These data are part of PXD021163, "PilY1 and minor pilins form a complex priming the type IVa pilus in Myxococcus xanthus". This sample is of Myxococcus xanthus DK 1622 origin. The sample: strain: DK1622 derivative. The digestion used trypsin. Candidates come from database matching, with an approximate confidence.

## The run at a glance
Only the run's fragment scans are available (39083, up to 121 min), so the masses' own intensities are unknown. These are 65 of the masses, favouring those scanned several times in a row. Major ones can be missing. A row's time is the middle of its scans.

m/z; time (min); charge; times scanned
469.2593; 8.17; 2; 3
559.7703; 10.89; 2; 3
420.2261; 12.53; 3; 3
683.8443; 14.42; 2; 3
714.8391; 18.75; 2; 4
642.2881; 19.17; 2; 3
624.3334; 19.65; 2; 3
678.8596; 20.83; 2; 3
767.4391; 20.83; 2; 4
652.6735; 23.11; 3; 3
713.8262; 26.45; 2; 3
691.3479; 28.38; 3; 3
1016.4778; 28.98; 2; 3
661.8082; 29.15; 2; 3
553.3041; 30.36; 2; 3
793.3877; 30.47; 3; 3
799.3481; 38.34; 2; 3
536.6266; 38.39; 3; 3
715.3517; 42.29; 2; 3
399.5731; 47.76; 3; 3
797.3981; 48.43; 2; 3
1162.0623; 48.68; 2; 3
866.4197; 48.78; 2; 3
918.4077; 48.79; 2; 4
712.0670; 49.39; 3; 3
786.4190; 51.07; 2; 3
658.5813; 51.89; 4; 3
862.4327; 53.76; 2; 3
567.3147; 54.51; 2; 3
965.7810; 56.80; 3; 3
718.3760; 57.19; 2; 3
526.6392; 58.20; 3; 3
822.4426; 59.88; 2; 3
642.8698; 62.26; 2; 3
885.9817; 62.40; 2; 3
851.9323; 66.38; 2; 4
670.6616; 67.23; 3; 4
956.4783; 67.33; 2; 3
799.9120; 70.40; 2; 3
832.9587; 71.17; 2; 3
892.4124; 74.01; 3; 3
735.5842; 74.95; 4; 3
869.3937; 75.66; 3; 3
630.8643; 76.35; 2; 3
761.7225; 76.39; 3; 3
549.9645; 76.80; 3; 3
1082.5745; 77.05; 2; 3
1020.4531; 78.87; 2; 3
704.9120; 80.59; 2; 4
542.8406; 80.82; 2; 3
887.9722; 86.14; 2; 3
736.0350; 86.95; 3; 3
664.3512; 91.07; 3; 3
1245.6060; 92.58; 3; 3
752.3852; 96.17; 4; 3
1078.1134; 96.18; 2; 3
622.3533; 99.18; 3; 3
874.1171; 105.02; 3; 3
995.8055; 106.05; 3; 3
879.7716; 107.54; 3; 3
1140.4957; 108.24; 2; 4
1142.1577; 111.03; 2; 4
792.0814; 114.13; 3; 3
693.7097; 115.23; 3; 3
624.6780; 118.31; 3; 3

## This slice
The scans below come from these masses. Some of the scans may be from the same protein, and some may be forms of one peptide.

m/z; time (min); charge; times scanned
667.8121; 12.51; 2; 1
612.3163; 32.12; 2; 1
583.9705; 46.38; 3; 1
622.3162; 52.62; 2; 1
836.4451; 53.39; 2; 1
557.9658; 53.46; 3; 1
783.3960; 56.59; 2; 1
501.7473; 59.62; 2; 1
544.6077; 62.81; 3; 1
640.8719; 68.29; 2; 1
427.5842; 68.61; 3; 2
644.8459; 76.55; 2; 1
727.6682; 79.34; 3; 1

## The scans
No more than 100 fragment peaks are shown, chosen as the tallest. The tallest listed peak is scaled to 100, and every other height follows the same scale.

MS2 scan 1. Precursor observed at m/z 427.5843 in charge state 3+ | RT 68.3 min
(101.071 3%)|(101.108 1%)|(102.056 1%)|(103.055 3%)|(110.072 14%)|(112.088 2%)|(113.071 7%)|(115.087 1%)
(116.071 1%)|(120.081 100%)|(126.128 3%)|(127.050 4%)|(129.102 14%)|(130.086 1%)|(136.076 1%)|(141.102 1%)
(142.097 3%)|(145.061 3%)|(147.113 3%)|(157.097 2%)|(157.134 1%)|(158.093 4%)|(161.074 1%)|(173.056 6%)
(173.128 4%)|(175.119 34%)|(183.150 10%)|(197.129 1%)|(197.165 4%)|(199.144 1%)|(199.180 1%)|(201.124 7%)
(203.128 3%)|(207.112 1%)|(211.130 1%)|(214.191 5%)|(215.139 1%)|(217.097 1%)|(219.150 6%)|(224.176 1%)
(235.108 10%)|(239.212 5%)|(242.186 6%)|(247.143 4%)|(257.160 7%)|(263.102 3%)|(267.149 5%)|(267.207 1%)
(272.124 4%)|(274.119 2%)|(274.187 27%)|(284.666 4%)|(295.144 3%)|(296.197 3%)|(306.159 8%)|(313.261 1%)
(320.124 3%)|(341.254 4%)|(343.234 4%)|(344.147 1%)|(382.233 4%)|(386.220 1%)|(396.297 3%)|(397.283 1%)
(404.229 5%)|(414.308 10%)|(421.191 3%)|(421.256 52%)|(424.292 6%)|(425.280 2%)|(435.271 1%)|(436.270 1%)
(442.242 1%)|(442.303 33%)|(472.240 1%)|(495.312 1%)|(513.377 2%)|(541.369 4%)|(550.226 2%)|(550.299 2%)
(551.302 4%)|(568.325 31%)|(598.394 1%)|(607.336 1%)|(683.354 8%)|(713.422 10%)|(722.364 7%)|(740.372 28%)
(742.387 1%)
Matches:
1. KLTVVGDFFVR (0.99)
Explained peaks:
- 120.08: Imm-F
- 421.26: y3
- 175.12: y1
- 442.30: b4
- 568.33: y4
- 740.37: y6
- 274.19: y2
- 129.10: internal VG-CO
- 235.11: internal DF-CO
- 713.42: b7
- 414.31: a4
- 683.35: y5
- 257.16: y2-NH3
- 201.12: internal TV
- 722.36: y6-H2O
- 219.15: internal FV-CO
- 424.29: b4-H2O
- 242.19: b2
- 173.06: internal GD
- 214.19: a2
- 267.15: internal FF-CO
- 404.23: y3-NH3
- 343.23: b3
- 284.67: y4++
- 158.09: y1-NH3
- 173.13: internal TV-CO
- 541.37: b5
- 247.14: internal FV
- 272.12: internal VGD
- 551.30: y4-NH3
- 320.12: internal GDF
- 263.10: internal DF
- 295.14: internal FF
- 145.06: internal GD-CO
- 425.28: b4-NH3
- 112.09: Imm-R-NH3
- 513.38: a5
- 157.10: internal VG
- 101.11: a1
- 224.18: b2-H2O
- 211.13: y3++
- 598.39: b6
- 215.14: internal LT
- 199.14: internal VV
- 197.13: internal LT-H2O

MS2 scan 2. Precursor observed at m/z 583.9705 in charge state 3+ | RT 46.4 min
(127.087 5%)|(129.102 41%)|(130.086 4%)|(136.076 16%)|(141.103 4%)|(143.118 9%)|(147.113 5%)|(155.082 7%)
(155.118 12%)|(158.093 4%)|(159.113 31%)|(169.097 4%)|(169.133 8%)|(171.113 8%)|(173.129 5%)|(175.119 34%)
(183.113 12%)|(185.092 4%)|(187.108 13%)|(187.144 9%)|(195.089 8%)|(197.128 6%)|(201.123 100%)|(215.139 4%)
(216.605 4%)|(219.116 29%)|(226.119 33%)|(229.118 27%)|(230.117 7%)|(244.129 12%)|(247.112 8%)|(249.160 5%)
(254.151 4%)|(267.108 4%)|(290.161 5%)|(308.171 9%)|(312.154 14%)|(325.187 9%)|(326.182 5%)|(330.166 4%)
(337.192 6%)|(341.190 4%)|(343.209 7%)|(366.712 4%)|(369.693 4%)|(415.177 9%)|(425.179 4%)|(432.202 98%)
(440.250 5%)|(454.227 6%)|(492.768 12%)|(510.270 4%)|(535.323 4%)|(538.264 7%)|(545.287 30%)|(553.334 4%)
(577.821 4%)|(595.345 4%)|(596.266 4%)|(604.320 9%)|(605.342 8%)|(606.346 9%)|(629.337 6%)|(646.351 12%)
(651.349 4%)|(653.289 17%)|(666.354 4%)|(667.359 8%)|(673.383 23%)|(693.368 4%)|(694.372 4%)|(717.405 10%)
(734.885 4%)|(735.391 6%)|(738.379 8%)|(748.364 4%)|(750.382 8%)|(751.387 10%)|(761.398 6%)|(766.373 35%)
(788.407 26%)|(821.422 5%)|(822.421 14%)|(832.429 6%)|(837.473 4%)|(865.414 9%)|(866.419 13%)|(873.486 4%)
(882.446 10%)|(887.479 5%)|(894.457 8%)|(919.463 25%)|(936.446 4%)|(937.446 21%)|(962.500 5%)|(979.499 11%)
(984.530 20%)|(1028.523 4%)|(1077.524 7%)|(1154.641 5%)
Matches:
1. DLTEHGLPVDKLPC(cam)R (0.99)
Explained peaks:
- 201.12: a2
- 432.20: y3
- 766.37: b7
- 175.12: y1
- 545.29: y4
- 229.12: b2
- 788.41: y6
- 673.38: y5
- 984.53: y8
- 653.29: b6
- 312.15: b3-H2O
- 646.35: y11++
- 492.77: y8++
- 244.13: internal DK
- 143.12: internal GL-CO
- 415.18: y3-NH3
- 187.14: internal LT-CO
- 308.17: internal HGL
- 169.13: internal PV-CO
- 171.11: internal GL
- 738.38: a7
- 195.09: internal HG
- 1077.52: b10
- 761.40: y13++
- 197.13: internal PV
- 337.19: y5++
- 887.48: y7
- 1154.64: y10
- 962.50: b9
- 440.25: internal PVDK
- 158.09: y1-NH3
- 596.27: b5
- 553.33: internal PVDKL
- 748.36: b7-H2O
- 425.18: internal TEHG
- 215.14: internal LT
- 577.82: y10++
- 267.11: internal EH
- 216.61: y3++
- 330.17: b3

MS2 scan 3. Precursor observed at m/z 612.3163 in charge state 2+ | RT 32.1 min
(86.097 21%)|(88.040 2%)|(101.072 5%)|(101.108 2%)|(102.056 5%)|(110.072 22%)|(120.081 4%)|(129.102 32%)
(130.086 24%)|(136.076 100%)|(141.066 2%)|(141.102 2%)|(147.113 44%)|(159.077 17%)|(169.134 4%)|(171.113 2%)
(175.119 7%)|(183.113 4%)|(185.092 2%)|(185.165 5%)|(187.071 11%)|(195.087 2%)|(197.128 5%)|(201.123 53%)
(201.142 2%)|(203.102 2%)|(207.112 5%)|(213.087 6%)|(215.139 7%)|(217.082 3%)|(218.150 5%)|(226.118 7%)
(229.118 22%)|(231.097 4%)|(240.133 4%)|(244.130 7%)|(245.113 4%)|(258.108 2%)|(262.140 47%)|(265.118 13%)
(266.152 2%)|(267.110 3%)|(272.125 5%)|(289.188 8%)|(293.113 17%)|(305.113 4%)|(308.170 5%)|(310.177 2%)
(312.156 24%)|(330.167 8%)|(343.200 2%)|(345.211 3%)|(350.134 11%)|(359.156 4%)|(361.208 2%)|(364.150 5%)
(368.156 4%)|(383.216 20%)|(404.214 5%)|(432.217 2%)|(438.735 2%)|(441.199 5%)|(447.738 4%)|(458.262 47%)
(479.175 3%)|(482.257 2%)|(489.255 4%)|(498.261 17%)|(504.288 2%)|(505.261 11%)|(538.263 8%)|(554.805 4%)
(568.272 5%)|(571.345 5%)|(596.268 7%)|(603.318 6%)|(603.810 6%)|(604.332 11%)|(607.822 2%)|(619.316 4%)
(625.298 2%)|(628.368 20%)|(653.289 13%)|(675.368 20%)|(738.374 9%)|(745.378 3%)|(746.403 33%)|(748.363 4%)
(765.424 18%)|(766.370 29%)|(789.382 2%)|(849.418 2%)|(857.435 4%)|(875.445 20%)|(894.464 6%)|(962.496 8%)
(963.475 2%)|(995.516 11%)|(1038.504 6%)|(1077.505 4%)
Compared with scan 2, the neutral mass is about 526.27 Da lighter. The peaks in common include scan 2's b2, b3, b5, b6, b7 and b9. Shifted by that mass: that scan's y5 to 147.11 (y1 here), y6 to 262.14 (y2 here), y7 to 361.21 (y3 here), y8 to 458.26 (y4 here), y10 to 628.37 (y6 here).
Matches:
1. DLTEHGLPVDK (0.99)
Explained peaks:
- 201.12: a2
- 458.26: y4
- 262.14: y2
- 147.11: y1
- 129.10: y1-H2O
- 766.37: b7
- 312.16: b3-H2O
- 130.09: y1-NH3
- 229.12: b2
- 110.07: Imm-H
- 86.10: Imm-L/I
- 628.37: y6
- 383.22: y7++
- 765.42: y7
- 498.26: y9++
- 653.29: b6
- 995.52: y9
- 738.37: a7
- 330.17: b3
- 962.50: b9
- 215.14: internal LT
- 244.13: y2-H2O
- 596.27: b5
- 213.09: internal TE-H2O
- 603.81: precursor-NH3++
- 894.46: y8
- 441.20: b4-H2O
- 197.13: internal PV
- 102.06: Imm-E
- 571.35: y5
- 308.17: internal HGL
- 568.27: a5
- 748.36: b7-H2O
- 489.26: y9-H2O++
- 368.16: internal TEH
- 169.13: internal PV-CO
- 447.74: y8++
- 245.11: y2-NH3
- 554.81: y10++
- 231.10: internal TE
- 267.11: internal EH
- 361.21: y3
- 195.09: internal HG
- 438.74: y8-H2O++
- 88.04: a1
- 625.30: a6
- 203.10: internal TE-CO
- 101.11: Imm-K
- 343.20: y3-H2O
- 171.11: internal GL
- 432.22: b8++
Probably mixed in: DAYEAAVTDAAK (2+), giving b2 187.07, y2 218.15, y3 289.19, b3 350.13, y4 404.21, b4 479.18, y5 505.26, y6 604.33, y7 675.37, y8 746.40, y9 875.45, y10 1038.50

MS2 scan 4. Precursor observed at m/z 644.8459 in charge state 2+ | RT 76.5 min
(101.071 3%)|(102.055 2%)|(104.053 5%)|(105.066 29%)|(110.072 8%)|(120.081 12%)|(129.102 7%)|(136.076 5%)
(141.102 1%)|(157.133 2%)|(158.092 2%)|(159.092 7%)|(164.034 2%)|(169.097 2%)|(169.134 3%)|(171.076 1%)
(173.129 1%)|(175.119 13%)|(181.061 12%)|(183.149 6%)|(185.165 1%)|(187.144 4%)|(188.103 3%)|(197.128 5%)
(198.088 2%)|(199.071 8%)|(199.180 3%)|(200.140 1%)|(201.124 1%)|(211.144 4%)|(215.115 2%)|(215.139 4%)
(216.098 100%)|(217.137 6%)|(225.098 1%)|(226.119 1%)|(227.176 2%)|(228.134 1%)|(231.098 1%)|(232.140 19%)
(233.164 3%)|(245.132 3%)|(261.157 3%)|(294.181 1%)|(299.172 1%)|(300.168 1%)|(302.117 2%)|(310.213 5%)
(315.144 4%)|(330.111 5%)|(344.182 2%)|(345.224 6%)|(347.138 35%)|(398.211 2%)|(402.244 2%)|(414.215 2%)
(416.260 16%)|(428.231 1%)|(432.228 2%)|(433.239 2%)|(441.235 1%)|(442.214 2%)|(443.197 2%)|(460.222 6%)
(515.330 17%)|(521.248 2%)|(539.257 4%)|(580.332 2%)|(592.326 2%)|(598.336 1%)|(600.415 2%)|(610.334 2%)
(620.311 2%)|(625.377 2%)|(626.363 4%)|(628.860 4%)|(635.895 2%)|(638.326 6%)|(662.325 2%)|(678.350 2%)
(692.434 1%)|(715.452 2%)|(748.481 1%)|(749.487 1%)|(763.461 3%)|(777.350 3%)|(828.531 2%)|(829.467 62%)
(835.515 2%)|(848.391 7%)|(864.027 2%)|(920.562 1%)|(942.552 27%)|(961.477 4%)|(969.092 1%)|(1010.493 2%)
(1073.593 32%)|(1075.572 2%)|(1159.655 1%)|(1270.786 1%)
Matches:
1. SQMLWQVAIGR (0.99)
Explained peaks:
- 216.10: b2
- 829.47: y7
- 347.14: b3
- 1073.59: y9
- 942.55: y8
- 232.14: y2
- 515.33: y5
- 416.26: y4
- 175.12: y1
- 199.07: b2-NH3
- 159.09: Imm-W
- 217.14: internal ML-CO
- 345.22: y3
- 460.22: b4
- 104.05: Imm-M
- 330.11: b3-NH3
- 626.36: y6-NH3
- 315.14: internal WQ
- 188.10: a2
- 245.13: internal ML
- 101.07: Imm-Q
- 432.23: a4
- 198.09: b2-H2O
- 443.20: b4-NH3
- 215.12: y2-NH3
- 158.09: y1-NH3
- 414.22: internal WQV
- 442.21: b4-H2O
- 428.23: internal LWQ
- 300.17: internal LW
- 299.17: internal QVA
- 200.14: internal QV-CO
- 228.13: internal QV

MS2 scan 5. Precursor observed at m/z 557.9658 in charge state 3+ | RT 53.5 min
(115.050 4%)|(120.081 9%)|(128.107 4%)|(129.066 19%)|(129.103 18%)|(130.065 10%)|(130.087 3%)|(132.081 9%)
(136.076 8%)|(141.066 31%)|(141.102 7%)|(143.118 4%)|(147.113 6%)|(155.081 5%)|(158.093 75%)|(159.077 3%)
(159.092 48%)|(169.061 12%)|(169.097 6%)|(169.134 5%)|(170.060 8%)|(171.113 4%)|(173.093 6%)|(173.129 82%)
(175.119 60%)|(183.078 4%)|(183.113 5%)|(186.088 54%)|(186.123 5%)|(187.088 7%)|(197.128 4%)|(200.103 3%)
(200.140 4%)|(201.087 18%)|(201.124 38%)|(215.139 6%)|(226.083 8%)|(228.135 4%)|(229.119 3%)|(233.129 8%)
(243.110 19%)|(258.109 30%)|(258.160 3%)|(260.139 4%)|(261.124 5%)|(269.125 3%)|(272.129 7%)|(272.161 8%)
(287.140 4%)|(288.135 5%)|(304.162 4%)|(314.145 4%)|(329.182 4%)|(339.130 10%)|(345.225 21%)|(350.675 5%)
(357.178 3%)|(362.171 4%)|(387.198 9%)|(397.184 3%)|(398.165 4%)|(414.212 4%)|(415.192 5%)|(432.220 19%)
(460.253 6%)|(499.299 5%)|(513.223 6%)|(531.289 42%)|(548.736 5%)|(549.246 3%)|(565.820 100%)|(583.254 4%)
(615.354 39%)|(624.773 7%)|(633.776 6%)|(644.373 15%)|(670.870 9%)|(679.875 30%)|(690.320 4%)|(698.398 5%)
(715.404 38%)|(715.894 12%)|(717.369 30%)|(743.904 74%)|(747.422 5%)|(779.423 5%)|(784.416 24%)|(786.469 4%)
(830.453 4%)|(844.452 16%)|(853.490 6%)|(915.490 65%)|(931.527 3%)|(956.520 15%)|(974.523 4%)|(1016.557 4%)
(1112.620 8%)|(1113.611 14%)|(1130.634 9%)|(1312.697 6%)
Matches:
1. NAGAEVPYTILRPDR (0.99)
Explained peaks:
- 565.82: y9++
- 158.09: a2
- 743.90: y13++
- 175.12: y1
- 186.09: b2
- 615.35: y10++
- 201.12: internal EV-CO
- 679.88: y11++
- 258.11: internal GAE
- 243.11: b3
- 129.07: internal AG
- 201.09: internal AE
- 1113.61: y9-NH3
- 169.06: b2-NH3
- 387.20: y3
- 670.87: y11-H2O++
- 1130.63: y9
- 136.08: Imm-Y
- 233.13: internal PY-CO
- 1112.62: y9-H2O
- 226.08: b3-NH3
- 173.09: internal AE-CO
- 215.14: internal TI
- 853.49: y7-NH3
- 169.13: internal VP-CO
- 261.12: internal PY
- 779.42: y14++
- 314.15: b4
- 1016.56: y8-NH3
- 362.17: internal PYT
- 183.08: internal AE-H2O
- 197.13: internal VP
- 200.10: internal AGA
- 357.18: internal GAEV
- 229.12: internal EV

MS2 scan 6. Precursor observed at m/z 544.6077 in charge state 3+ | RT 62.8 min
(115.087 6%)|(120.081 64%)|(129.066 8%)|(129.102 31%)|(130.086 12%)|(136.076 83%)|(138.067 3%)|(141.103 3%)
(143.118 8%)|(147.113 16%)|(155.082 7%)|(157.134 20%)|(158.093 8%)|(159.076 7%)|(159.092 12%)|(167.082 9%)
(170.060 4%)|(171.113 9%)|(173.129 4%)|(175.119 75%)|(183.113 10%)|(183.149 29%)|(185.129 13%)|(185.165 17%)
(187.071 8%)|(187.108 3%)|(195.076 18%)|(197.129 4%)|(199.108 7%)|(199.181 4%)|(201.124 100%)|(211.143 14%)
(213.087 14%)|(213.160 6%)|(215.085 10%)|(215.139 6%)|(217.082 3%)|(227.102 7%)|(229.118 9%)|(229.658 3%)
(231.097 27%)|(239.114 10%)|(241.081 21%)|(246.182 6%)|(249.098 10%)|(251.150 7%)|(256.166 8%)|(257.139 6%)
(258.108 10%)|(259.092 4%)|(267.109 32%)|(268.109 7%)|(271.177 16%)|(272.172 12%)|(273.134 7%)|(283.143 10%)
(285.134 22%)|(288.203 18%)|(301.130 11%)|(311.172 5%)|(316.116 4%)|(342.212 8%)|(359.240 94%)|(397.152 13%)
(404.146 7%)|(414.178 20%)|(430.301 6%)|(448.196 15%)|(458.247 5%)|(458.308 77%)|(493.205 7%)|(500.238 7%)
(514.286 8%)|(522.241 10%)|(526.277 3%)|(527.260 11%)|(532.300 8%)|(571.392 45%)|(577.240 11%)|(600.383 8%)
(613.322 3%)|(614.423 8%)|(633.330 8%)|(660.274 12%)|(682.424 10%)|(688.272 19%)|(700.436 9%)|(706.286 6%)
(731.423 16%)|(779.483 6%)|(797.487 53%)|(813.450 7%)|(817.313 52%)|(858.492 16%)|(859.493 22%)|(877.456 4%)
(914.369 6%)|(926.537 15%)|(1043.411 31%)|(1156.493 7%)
Matches:
1. EEYFHEPELVAIR (0.99)
Explained peaks:
- 359.24: y3
- 136.08: Imm-Y
- 458.31: y4
- 175.12: y1
- 120.08: Imm-F
- 797.49: y7
- 817.31: b6-H2O
- 571.39: y5
- 267.11: internal HE
- 1043.41: b8-H2O
- 231.10: a2
- 285.13: internal FH
- 241.08: b2-H2O
- 414.18: internal FHE
- 157.13: internal AI-CO
- 688.27: b5-H2O
- 288.20: y2
- 185.17: internal LV-CO
- 271.18: y2-NH3
- 448.20: internal YFH
- 926.54: y8
- 185.13: internal AI
- 577.24: internal EYFH
- 249.10: internal HE-H2O
- 239.11: internal HE-CO
- 682.42: y6-H2O
- 171.11: internal VA
- 700.44: y6
- 143.12: internal VA-CO
- 158.09: y1-NH3
- 532.30: y9++
- 342.21: y3-NH3
- 199.11: internal EP-CO
- 227.10: internal EP
- 1156.49: b9-H2O
- 493.21: internal HEPE
- 404.15: b3-H2O
- 213.16: internal LV
- 779.48: y7-H2O
- 257.14: internal FH-CO
- 914.37: b7-H2O
- 706.29: b5
- 259.09: b2
- 229.66: y4++

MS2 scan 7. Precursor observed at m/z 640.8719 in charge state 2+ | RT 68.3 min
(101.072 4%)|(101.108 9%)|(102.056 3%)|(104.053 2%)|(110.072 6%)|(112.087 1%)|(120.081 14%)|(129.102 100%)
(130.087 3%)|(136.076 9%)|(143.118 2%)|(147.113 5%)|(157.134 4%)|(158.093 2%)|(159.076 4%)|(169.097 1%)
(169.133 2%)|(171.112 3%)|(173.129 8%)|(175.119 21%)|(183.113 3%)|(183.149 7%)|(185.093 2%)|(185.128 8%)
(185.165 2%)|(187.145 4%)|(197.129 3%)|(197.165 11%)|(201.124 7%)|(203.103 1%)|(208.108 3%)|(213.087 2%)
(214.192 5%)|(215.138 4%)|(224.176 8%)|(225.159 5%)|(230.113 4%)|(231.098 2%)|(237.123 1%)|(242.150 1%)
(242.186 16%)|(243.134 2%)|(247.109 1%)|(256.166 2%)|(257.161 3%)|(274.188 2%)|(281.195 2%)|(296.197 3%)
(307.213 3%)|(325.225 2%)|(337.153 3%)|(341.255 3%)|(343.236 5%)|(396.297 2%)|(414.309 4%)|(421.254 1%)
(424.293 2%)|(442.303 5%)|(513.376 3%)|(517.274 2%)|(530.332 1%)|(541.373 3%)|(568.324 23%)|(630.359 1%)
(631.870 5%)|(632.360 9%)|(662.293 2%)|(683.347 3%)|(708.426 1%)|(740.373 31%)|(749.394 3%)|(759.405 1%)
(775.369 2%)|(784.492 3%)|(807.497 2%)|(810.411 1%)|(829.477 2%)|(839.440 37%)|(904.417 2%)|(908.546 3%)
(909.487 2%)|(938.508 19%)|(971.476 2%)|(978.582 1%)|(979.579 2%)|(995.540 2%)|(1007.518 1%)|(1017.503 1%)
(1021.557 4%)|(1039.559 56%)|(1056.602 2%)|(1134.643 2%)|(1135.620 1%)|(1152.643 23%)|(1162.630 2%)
The same neutral mass as scan 1, at another charge and at about the same time. Recurring here: that scan's b4, b5, y1, y2, y3, y4, y5 and y6.
Matches:
1. KLTVVGDFFVR (0.99)
Explained peaks:
- 1039.56: y9
- 839.44: y7
- 740.37: y6
- 568.32: y4
- 1152.64: y10
- 175.12: y1
- 938.51: y8
- 242.19: b2
- 120.08: Imm-F
- 101.11: a1
- 632.36: precursor-NH3++
- 173.13: internal TV-CO
- 224.18: b2-H2O
- 201.12: internal TV
- 631.87: precursor-H2O++
- 442.30: b4
- 343.24: b3
- 225.16: b2-NH3
- 214.19: a2
- 1021.56: y9-H2O
- 414.31: a4
- 215.14: internal LT
- 187.15: internal LT-CO
- 183.11: internal TV-H2O
- 513.38: a5
- 683.35: y5
- 541.37: b5
- 257.16: y2-NH3
- 197.13: internal LT-H2O
- 158.09: y1-NH3
- 424.29: b4-H2O
- 256.17: internal VVG
- 274.19: y2
- 325.23: b3-H2O
- 112.09: Imm-R-NH3
- 421.25: y3
- 1135.62: y10-NH3

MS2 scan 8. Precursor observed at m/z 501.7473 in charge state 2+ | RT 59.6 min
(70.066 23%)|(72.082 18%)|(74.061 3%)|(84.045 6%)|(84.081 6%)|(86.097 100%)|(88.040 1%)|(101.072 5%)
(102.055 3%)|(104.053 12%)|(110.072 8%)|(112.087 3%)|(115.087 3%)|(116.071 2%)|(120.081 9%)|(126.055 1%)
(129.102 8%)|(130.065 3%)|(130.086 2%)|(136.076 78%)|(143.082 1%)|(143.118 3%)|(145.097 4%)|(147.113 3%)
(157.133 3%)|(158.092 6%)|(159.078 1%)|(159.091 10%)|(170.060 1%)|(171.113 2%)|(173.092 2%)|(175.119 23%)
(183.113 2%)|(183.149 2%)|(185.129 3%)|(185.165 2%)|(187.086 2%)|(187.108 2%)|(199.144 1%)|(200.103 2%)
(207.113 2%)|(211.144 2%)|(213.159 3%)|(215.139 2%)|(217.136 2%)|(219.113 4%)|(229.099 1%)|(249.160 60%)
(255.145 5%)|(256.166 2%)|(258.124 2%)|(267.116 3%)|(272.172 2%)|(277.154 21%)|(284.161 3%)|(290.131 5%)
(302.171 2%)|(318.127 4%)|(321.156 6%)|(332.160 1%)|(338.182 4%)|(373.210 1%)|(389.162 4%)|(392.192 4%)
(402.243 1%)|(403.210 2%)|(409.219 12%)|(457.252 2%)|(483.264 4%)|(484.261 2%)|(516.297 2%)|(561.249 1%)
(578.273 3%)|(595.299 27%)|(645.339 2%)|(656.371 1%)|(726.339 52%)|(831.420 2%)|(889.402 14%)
Matches:
1. LYMWAYR (0.99)
Explained peaks:
- 86.10: Imm-L/I
- 136.08: Imm-Y
- 249.16: a2
- 726.34: y5
- 595.30: y4
- 175.12: y1
- 277.15: b2
- 889.40: y6
- 409.22: y3
- 104.05: Imm-M
- 159.09: Imm-W
- 321.16: y2-NH3
- 158.09: y1-NH3
- 290.13: internal MW-CO
- 318.13: internal MW
- 338.18: y2
- 392.19: y3-NH3
- 389.16: internal MWA
- 112.09: Imm-R-NH3
- 578.27: y4-NH3
- 258.12: internal WA

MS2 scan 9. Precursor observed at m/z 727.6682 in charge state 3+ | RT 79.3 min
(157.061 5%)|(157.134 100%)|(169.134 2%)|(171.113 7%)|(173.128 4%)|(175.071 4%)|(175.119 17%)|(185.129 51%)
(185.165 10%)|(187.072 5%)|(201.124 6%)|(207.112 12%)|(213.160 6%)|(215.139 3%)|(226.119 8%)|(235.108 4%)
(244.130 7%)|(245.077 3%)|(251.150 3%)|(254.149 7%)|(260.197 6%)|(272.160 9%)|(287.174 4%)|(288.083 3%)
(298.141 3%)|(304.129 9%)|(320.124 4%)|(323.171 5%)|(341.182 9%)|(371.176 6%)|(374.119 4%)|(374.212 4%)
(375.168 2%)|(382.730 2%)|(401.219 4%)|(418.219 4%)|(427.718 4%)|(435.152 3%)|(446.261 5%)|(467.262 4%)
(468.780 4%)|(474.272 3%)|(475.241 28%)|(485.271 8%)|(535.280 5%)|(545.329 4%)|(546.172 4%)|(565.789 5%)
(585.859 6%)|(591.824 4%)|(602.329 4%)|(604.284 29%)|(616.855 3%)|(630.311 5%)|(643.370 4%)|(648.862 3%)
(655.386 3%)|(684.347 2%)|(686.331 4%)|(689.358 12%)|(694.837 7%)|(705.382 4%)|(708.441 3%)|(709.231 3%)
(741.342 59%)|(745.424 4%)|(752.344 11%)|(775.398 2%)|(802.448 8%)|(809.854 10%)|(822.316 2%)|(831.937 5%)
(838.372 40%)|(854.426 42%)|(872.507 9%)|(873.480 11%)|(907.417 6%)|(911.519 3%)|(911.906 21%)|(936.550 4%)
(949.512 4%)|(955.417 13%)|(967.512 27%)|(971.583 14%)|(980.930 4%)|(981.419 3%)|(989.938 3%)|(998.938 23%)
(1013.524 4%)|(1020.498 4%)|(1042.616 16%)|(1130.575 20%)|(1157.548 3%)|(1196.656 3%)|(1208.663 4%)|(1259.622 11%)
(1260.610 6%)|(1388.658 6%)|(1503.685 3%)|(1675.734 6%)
Matches:
1. ALSSFGDDEEYLLHEGGWR (0.99)
Explained peaks:
- 157.13: a2
- 741.34: y6
- 185.13: b2
- 854.43: y7
- 838.37: y14++
- 604.28: y5
- 475.24: y4
- 967.51: y8
- 998.94: y17++
- 911.91: y15++
- 1130.58: y9
- 175.12: y1
- 955.42: y16++
- 207.11: internal SF-CO
- 1259.62: y10
- 752.34: y12++
- 809.85: y13++
- 272.16: b3
- 341.18: b4-H2O
- 694.84: y11++
- 254.15: b3-H2O
- 1388.66: y11
- 201.12: internal LS
- 1675.73: y14
- 371.18: y6++
- 157.06: internal SS-H2O
- 565.79: y9++
- 187.07: internal EG
- 630.31: y10++
- 235.11: internal SF
- 427.72: y7++
- 374.12: internal DEE
- 320.12: internal FGD
- 418.22: y3
- 175.07: internal SS
- 173.13: internal LS-CO
- 251.15: internal LH
- 1503.69: y12
- 288.08: internal GDD
- 989.94: y17-H2O++
- 435.15: internal FGDD
- 245.08: internal DE
Probably mixed in: GIDKAVEVVVGELK (2+), giving b2 171.11, y2 260.20, y4 446.26, b5 485.27, y5 545.33, y8 872.51, b9 911.52, y9 971.58, y10 1042.62, b12 1196.66

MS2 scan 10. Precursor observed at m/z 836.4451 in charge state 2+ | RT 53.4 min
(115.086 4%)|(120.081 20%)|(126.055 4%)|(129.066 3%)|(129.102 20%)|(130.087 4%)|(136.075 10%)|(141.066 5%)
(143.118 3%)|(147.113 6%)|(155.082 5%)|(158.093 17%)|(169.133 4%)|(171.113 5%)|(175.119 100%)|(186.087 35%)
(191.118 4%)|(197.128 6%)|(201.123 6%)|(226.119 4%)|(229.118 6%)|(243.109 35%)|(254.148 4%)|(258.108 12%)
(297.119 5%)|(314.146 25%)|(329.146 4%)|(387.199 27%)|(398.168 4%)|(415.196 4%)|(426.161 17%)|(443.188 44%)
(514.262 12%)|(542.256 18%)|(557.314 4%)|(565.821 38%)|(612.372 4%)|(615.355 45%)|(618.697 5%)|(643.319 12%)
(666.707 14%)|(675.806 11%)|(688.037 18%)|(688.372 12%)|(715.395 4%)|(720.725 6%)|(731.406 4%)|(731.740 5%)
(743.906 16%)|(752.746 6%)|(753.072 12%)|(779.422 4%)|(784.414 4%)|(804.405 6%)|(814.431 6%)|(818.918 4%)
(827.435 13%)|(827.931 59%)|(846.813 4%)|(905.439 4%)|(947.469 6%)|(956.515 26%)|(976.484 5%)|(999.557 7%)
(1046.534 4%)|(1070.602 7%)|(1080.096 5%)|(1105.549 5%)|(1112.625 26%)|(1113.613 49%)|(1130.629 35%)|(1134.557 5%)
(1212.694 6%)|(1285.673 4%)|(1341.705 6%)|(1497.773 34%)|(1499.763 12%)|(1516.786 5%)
The same neutral mass as scan 5, at another charge and at about the same time. Shared peaks include scan 5's b4, y1, y3, y9, y9++, y10++, y13++ and y14++.
Matches:
1. NAGAEVPYTILRPDR (0.99)
Explained peaks:
- 175.12: y1
- 827.93: precursor-NH3++
- 1113.61: y9-NH3
- 615.36: y10++
- 443.19: b5
- 565.82: y9++
- 1130.63: y9
- 243.11: b3
- 186.09: b2
- 1497.77: b14
- 387.20: y3
- 1112.63: y9-H2O
- 314.15: b4
- 542.26: b6
- 158.09: a2
- 426.16: b5-NH3
- 743.91: y13++
- 827.44: precursor-H2O++
- 258.11: internal GAE
- 514.26: a6
- 136.08: Imm-Y
- 197.13: internal VP
- 1341.71: y11-NH3
- 229.12: internal EV
- 201.12: internal EV-CO
- 297.12: b4-NH3
- 329.15: internal AGAE
- 779.42: y14++
- 715.40: y12++
- 557.31: y9-NH3++
- 169.13: internal VP-CO
- 415.20: a5
- 129.07: internal AG

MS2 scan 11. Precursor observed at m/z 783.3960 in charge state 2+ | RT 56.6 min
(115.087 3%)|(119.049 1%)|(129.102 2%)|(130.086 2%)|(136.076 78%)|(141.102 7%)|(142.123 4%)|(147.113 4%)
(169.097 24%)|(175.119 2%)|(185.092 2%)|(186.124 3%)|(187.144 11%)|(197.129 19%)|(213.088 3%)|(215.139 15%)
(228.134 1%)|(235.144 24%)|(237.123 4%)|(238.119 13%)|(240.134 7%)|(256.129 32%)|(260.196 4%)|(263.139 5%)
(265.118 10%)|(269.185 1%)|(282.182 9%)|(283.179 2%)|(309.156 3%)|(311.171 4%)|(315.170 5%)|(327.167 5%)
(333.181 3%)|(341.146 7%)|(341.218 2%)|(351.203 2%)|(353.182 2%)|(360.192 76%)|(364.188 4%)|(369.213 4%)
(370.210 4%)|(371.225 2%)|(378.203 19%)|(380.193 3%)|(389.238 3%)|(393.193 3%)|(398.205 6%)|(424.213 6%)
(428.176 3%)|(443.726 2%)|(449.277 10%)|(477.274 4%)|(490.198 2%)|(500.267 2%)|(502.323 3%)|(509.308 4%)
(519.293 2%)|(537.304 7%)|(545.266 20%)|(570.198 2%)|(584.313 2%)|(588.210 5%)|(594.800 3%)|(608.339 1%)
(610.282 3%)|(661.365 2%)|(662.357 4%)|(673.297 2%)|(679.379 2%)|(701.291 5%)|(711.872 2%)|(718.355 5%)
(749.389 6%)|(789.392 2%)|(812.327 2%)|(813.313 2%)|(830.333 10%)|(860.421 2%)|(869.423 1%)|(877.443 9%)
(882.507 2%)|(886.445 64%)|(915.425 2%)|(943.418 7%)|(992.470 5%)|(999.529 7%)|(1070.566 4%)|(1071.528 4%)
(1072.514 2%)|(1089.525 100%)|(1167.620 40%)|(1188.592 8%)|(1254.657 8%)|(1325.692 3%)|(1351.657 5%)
Matches:
1. ITYVPDQSC(cam)IELK (0.99)
Explained peaks:
- 1089.53: y9
- 136.08: Imm-Y
- 360.19: b3-H2O
- 235.14: internal YV-CO
- 545.27: y9++
- 197.13: b2-H2O
- 378.20: b3
- 215.14: b2
- 187.14: a2
- 449.28: a4
- 265.12: internal TY
- 877.44: y7
- 1188.59: y10
- 341.15: internal PDQ
- 749.39: y6
- 1351.66: y11
- 992.47: y8
- 701.29: internal PDQSC(cam)I
- 588.21: internal PDQSC(cam)
- 263.14: internal YV
- 364.19: internal TYV
- 237.12: internal TY-CO
- 260.20: y2
- 477.27: b4
- 662.36: y5
- 147.11: y1
- 502.32: y4
- 428.18: internal PDQS
- 389.24: y3
- 213.09: internal PD
- 594.80: y10++
- 860.42: y7-NH3
- 129.10: y1-H2O
- 185.09: internal PD-CO
- 130.09: y1-NH3
- 490.20: internal SC(cam)IE
Probably mixed in: AAPASPALPAPVESMR (2+), giving y1 175.12, b3 240.13, b4 311.17, y3 393.19, b5 398.21, b8 679.38, y6 718.36, y7 789.39, y8 886.45, y9 999.53, y10 1070.57, y11 1167.62, y12 1254.66, y13 1325.69

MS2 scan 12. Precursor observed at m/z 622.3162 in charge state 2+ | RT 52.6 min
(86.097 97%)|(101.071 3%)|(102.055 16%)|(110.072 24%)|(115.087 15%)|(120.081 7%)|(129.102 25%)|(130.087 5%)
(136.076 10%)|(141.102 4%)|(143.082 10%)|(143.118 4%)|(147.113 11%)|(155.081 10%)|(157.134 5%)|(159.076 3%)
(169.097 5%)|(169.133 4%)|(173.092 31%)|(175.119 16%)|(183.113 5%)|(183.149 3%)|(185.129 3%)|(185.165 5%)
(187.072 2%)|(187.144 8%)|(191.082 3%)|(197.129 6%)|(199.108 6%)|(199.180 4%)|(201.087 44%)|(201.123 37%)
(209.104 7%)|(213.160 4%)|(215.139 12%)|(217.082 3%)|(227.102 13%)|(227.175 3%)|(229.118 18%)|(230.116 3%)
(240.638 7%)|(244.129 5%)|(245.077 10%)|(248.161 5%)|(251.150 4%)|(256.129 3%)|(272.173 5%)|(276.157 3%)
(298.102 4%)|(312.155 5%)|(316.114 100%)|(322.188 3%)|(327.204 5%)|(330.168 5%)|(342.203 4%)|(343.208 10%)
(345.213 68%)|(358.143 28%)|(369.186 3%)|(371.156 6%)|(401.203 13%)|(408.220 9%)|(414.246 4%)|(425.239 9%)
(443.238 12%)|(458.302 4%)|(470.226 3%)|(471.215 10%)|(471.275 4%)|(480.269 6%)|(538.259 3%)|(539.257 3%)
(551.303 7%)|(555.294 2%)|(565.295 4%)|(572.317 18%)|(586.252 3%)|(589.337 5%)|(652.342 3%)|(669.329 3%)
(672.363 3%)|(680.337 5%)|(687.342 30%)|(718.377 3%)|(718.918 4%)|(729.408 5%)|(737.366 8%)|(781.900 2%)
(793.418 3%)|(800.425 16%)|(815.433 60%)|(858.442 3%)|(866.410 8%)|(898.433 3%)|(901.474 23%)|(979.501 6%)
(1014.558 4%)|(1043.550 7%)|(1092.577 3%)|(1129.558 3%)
Matches:
1. AEDIPEMIPTK (0.99)
Explained peaks:
- 316.11: b3
- 86.10: Imm-L/I
- 345.21: y3
- 815.43: y7
- 201.09: b2
- 201.12: internal DI-CO
- 173.09: a2
- 358.14: internal PEM
- 129.10: y1-H2O
- 229.12: internal DI
- 572.32: y5-NH3
- 102.06: Imm-E
- 227.10: internal PE
- 147.11: y1
- 245.08: internal ED
- 408.22: y7++
- 1043.55: y9
- 199.11: internal PT
- 130.09: y1-NH3
- 248.16: y2
- 589.34: y5
- 327.20: y3-H2O
- 458.30: y4
- 298.10: b3-H2O
- 669.33: internal PEMIPT
- 217.08: internal ED-CO
- 718.38: y6

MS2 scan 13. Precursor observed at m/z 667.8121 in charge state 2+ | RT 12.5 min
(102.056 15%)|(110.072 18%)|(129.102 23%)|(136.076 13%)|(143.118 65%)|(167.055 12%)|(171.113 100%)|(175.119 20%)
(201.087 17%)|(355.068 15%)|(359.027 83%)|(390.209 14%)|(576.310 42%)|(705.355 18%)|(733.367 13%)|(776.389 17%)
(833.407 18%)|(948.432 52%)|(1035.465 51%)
Matches:
1. VAESDGAESVTNR (0.99)
Explained peaks:
- 171.11: b2
- 143.12: a2
- 948.43: y9
- 1035.47: y10
- 576.31: y5
- 175.12: y1
- 833.41: y8
- 705.36: y6
- 776.39: y7
- 201.09: internal AE
- 102.06: Imm-E
- 390.21: y3

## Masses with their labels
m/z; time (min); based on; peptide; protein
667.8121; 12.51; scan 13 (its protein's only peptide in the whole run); VAESDGAESVTNR; Rhomboid family protein (Q1DD94) (rests on one peptide)
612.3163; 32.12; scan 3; DLTEHGLPVDK; Lipoxygenase family protein (Q1DBH9)
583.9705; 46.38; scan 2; DLTEHGLPVDKLPC(cam)R; Lipoxygenase family protein (Q1DBH9)
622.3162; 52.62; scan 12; AEDIPEMIPTK; Lipoxygenase family protein (Q1DBH9)
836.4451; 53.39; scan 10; NAGAEVPYTILRPDR; Lipoxygenase family protein (Q1DBH9)
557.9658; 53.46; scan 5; NAGAEVPYTILRPDR; Lipoxygenase family protein (Q1DBH9)
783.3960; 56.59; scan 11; ITYVPDQSC(cam)IELK; queF
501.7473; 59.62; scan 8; LYMWAYR; queF
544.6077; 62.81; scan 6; EEYFHEPELVAIR; Lipoxygenase family protein (Q1DBH9)
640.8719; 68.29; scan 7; KLTVVGDFFVR; queF
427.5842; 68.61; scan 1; KLTVVGDFFVR; queF
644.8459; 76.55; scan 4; SQMLWQVAIGR; Lipoxygenase family protein (Q1DBH9)
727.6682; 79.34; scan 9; ALSSFGDDEEYLLHEGGWR; Lipoxygenase family protein (Q1DBH9)

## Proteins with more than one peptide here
- Scans 1, 7, 8 and 11: 3 peptides of NADPH-dependent 7-cyano-7-deazaguanine reductase (queF, Q1CYT2). These scans cover residues 59-71, 75-81 and 106-116 of its 134 residues.
- Scans 2, 3, 4, 5, 6, 9, 10 and 12: 7 peptides of Lipoxygenase family protein (MXAN_1744, Q1DBH9). These scans cover residues 512-526, 583-636 and 654-668 of its 675 residues.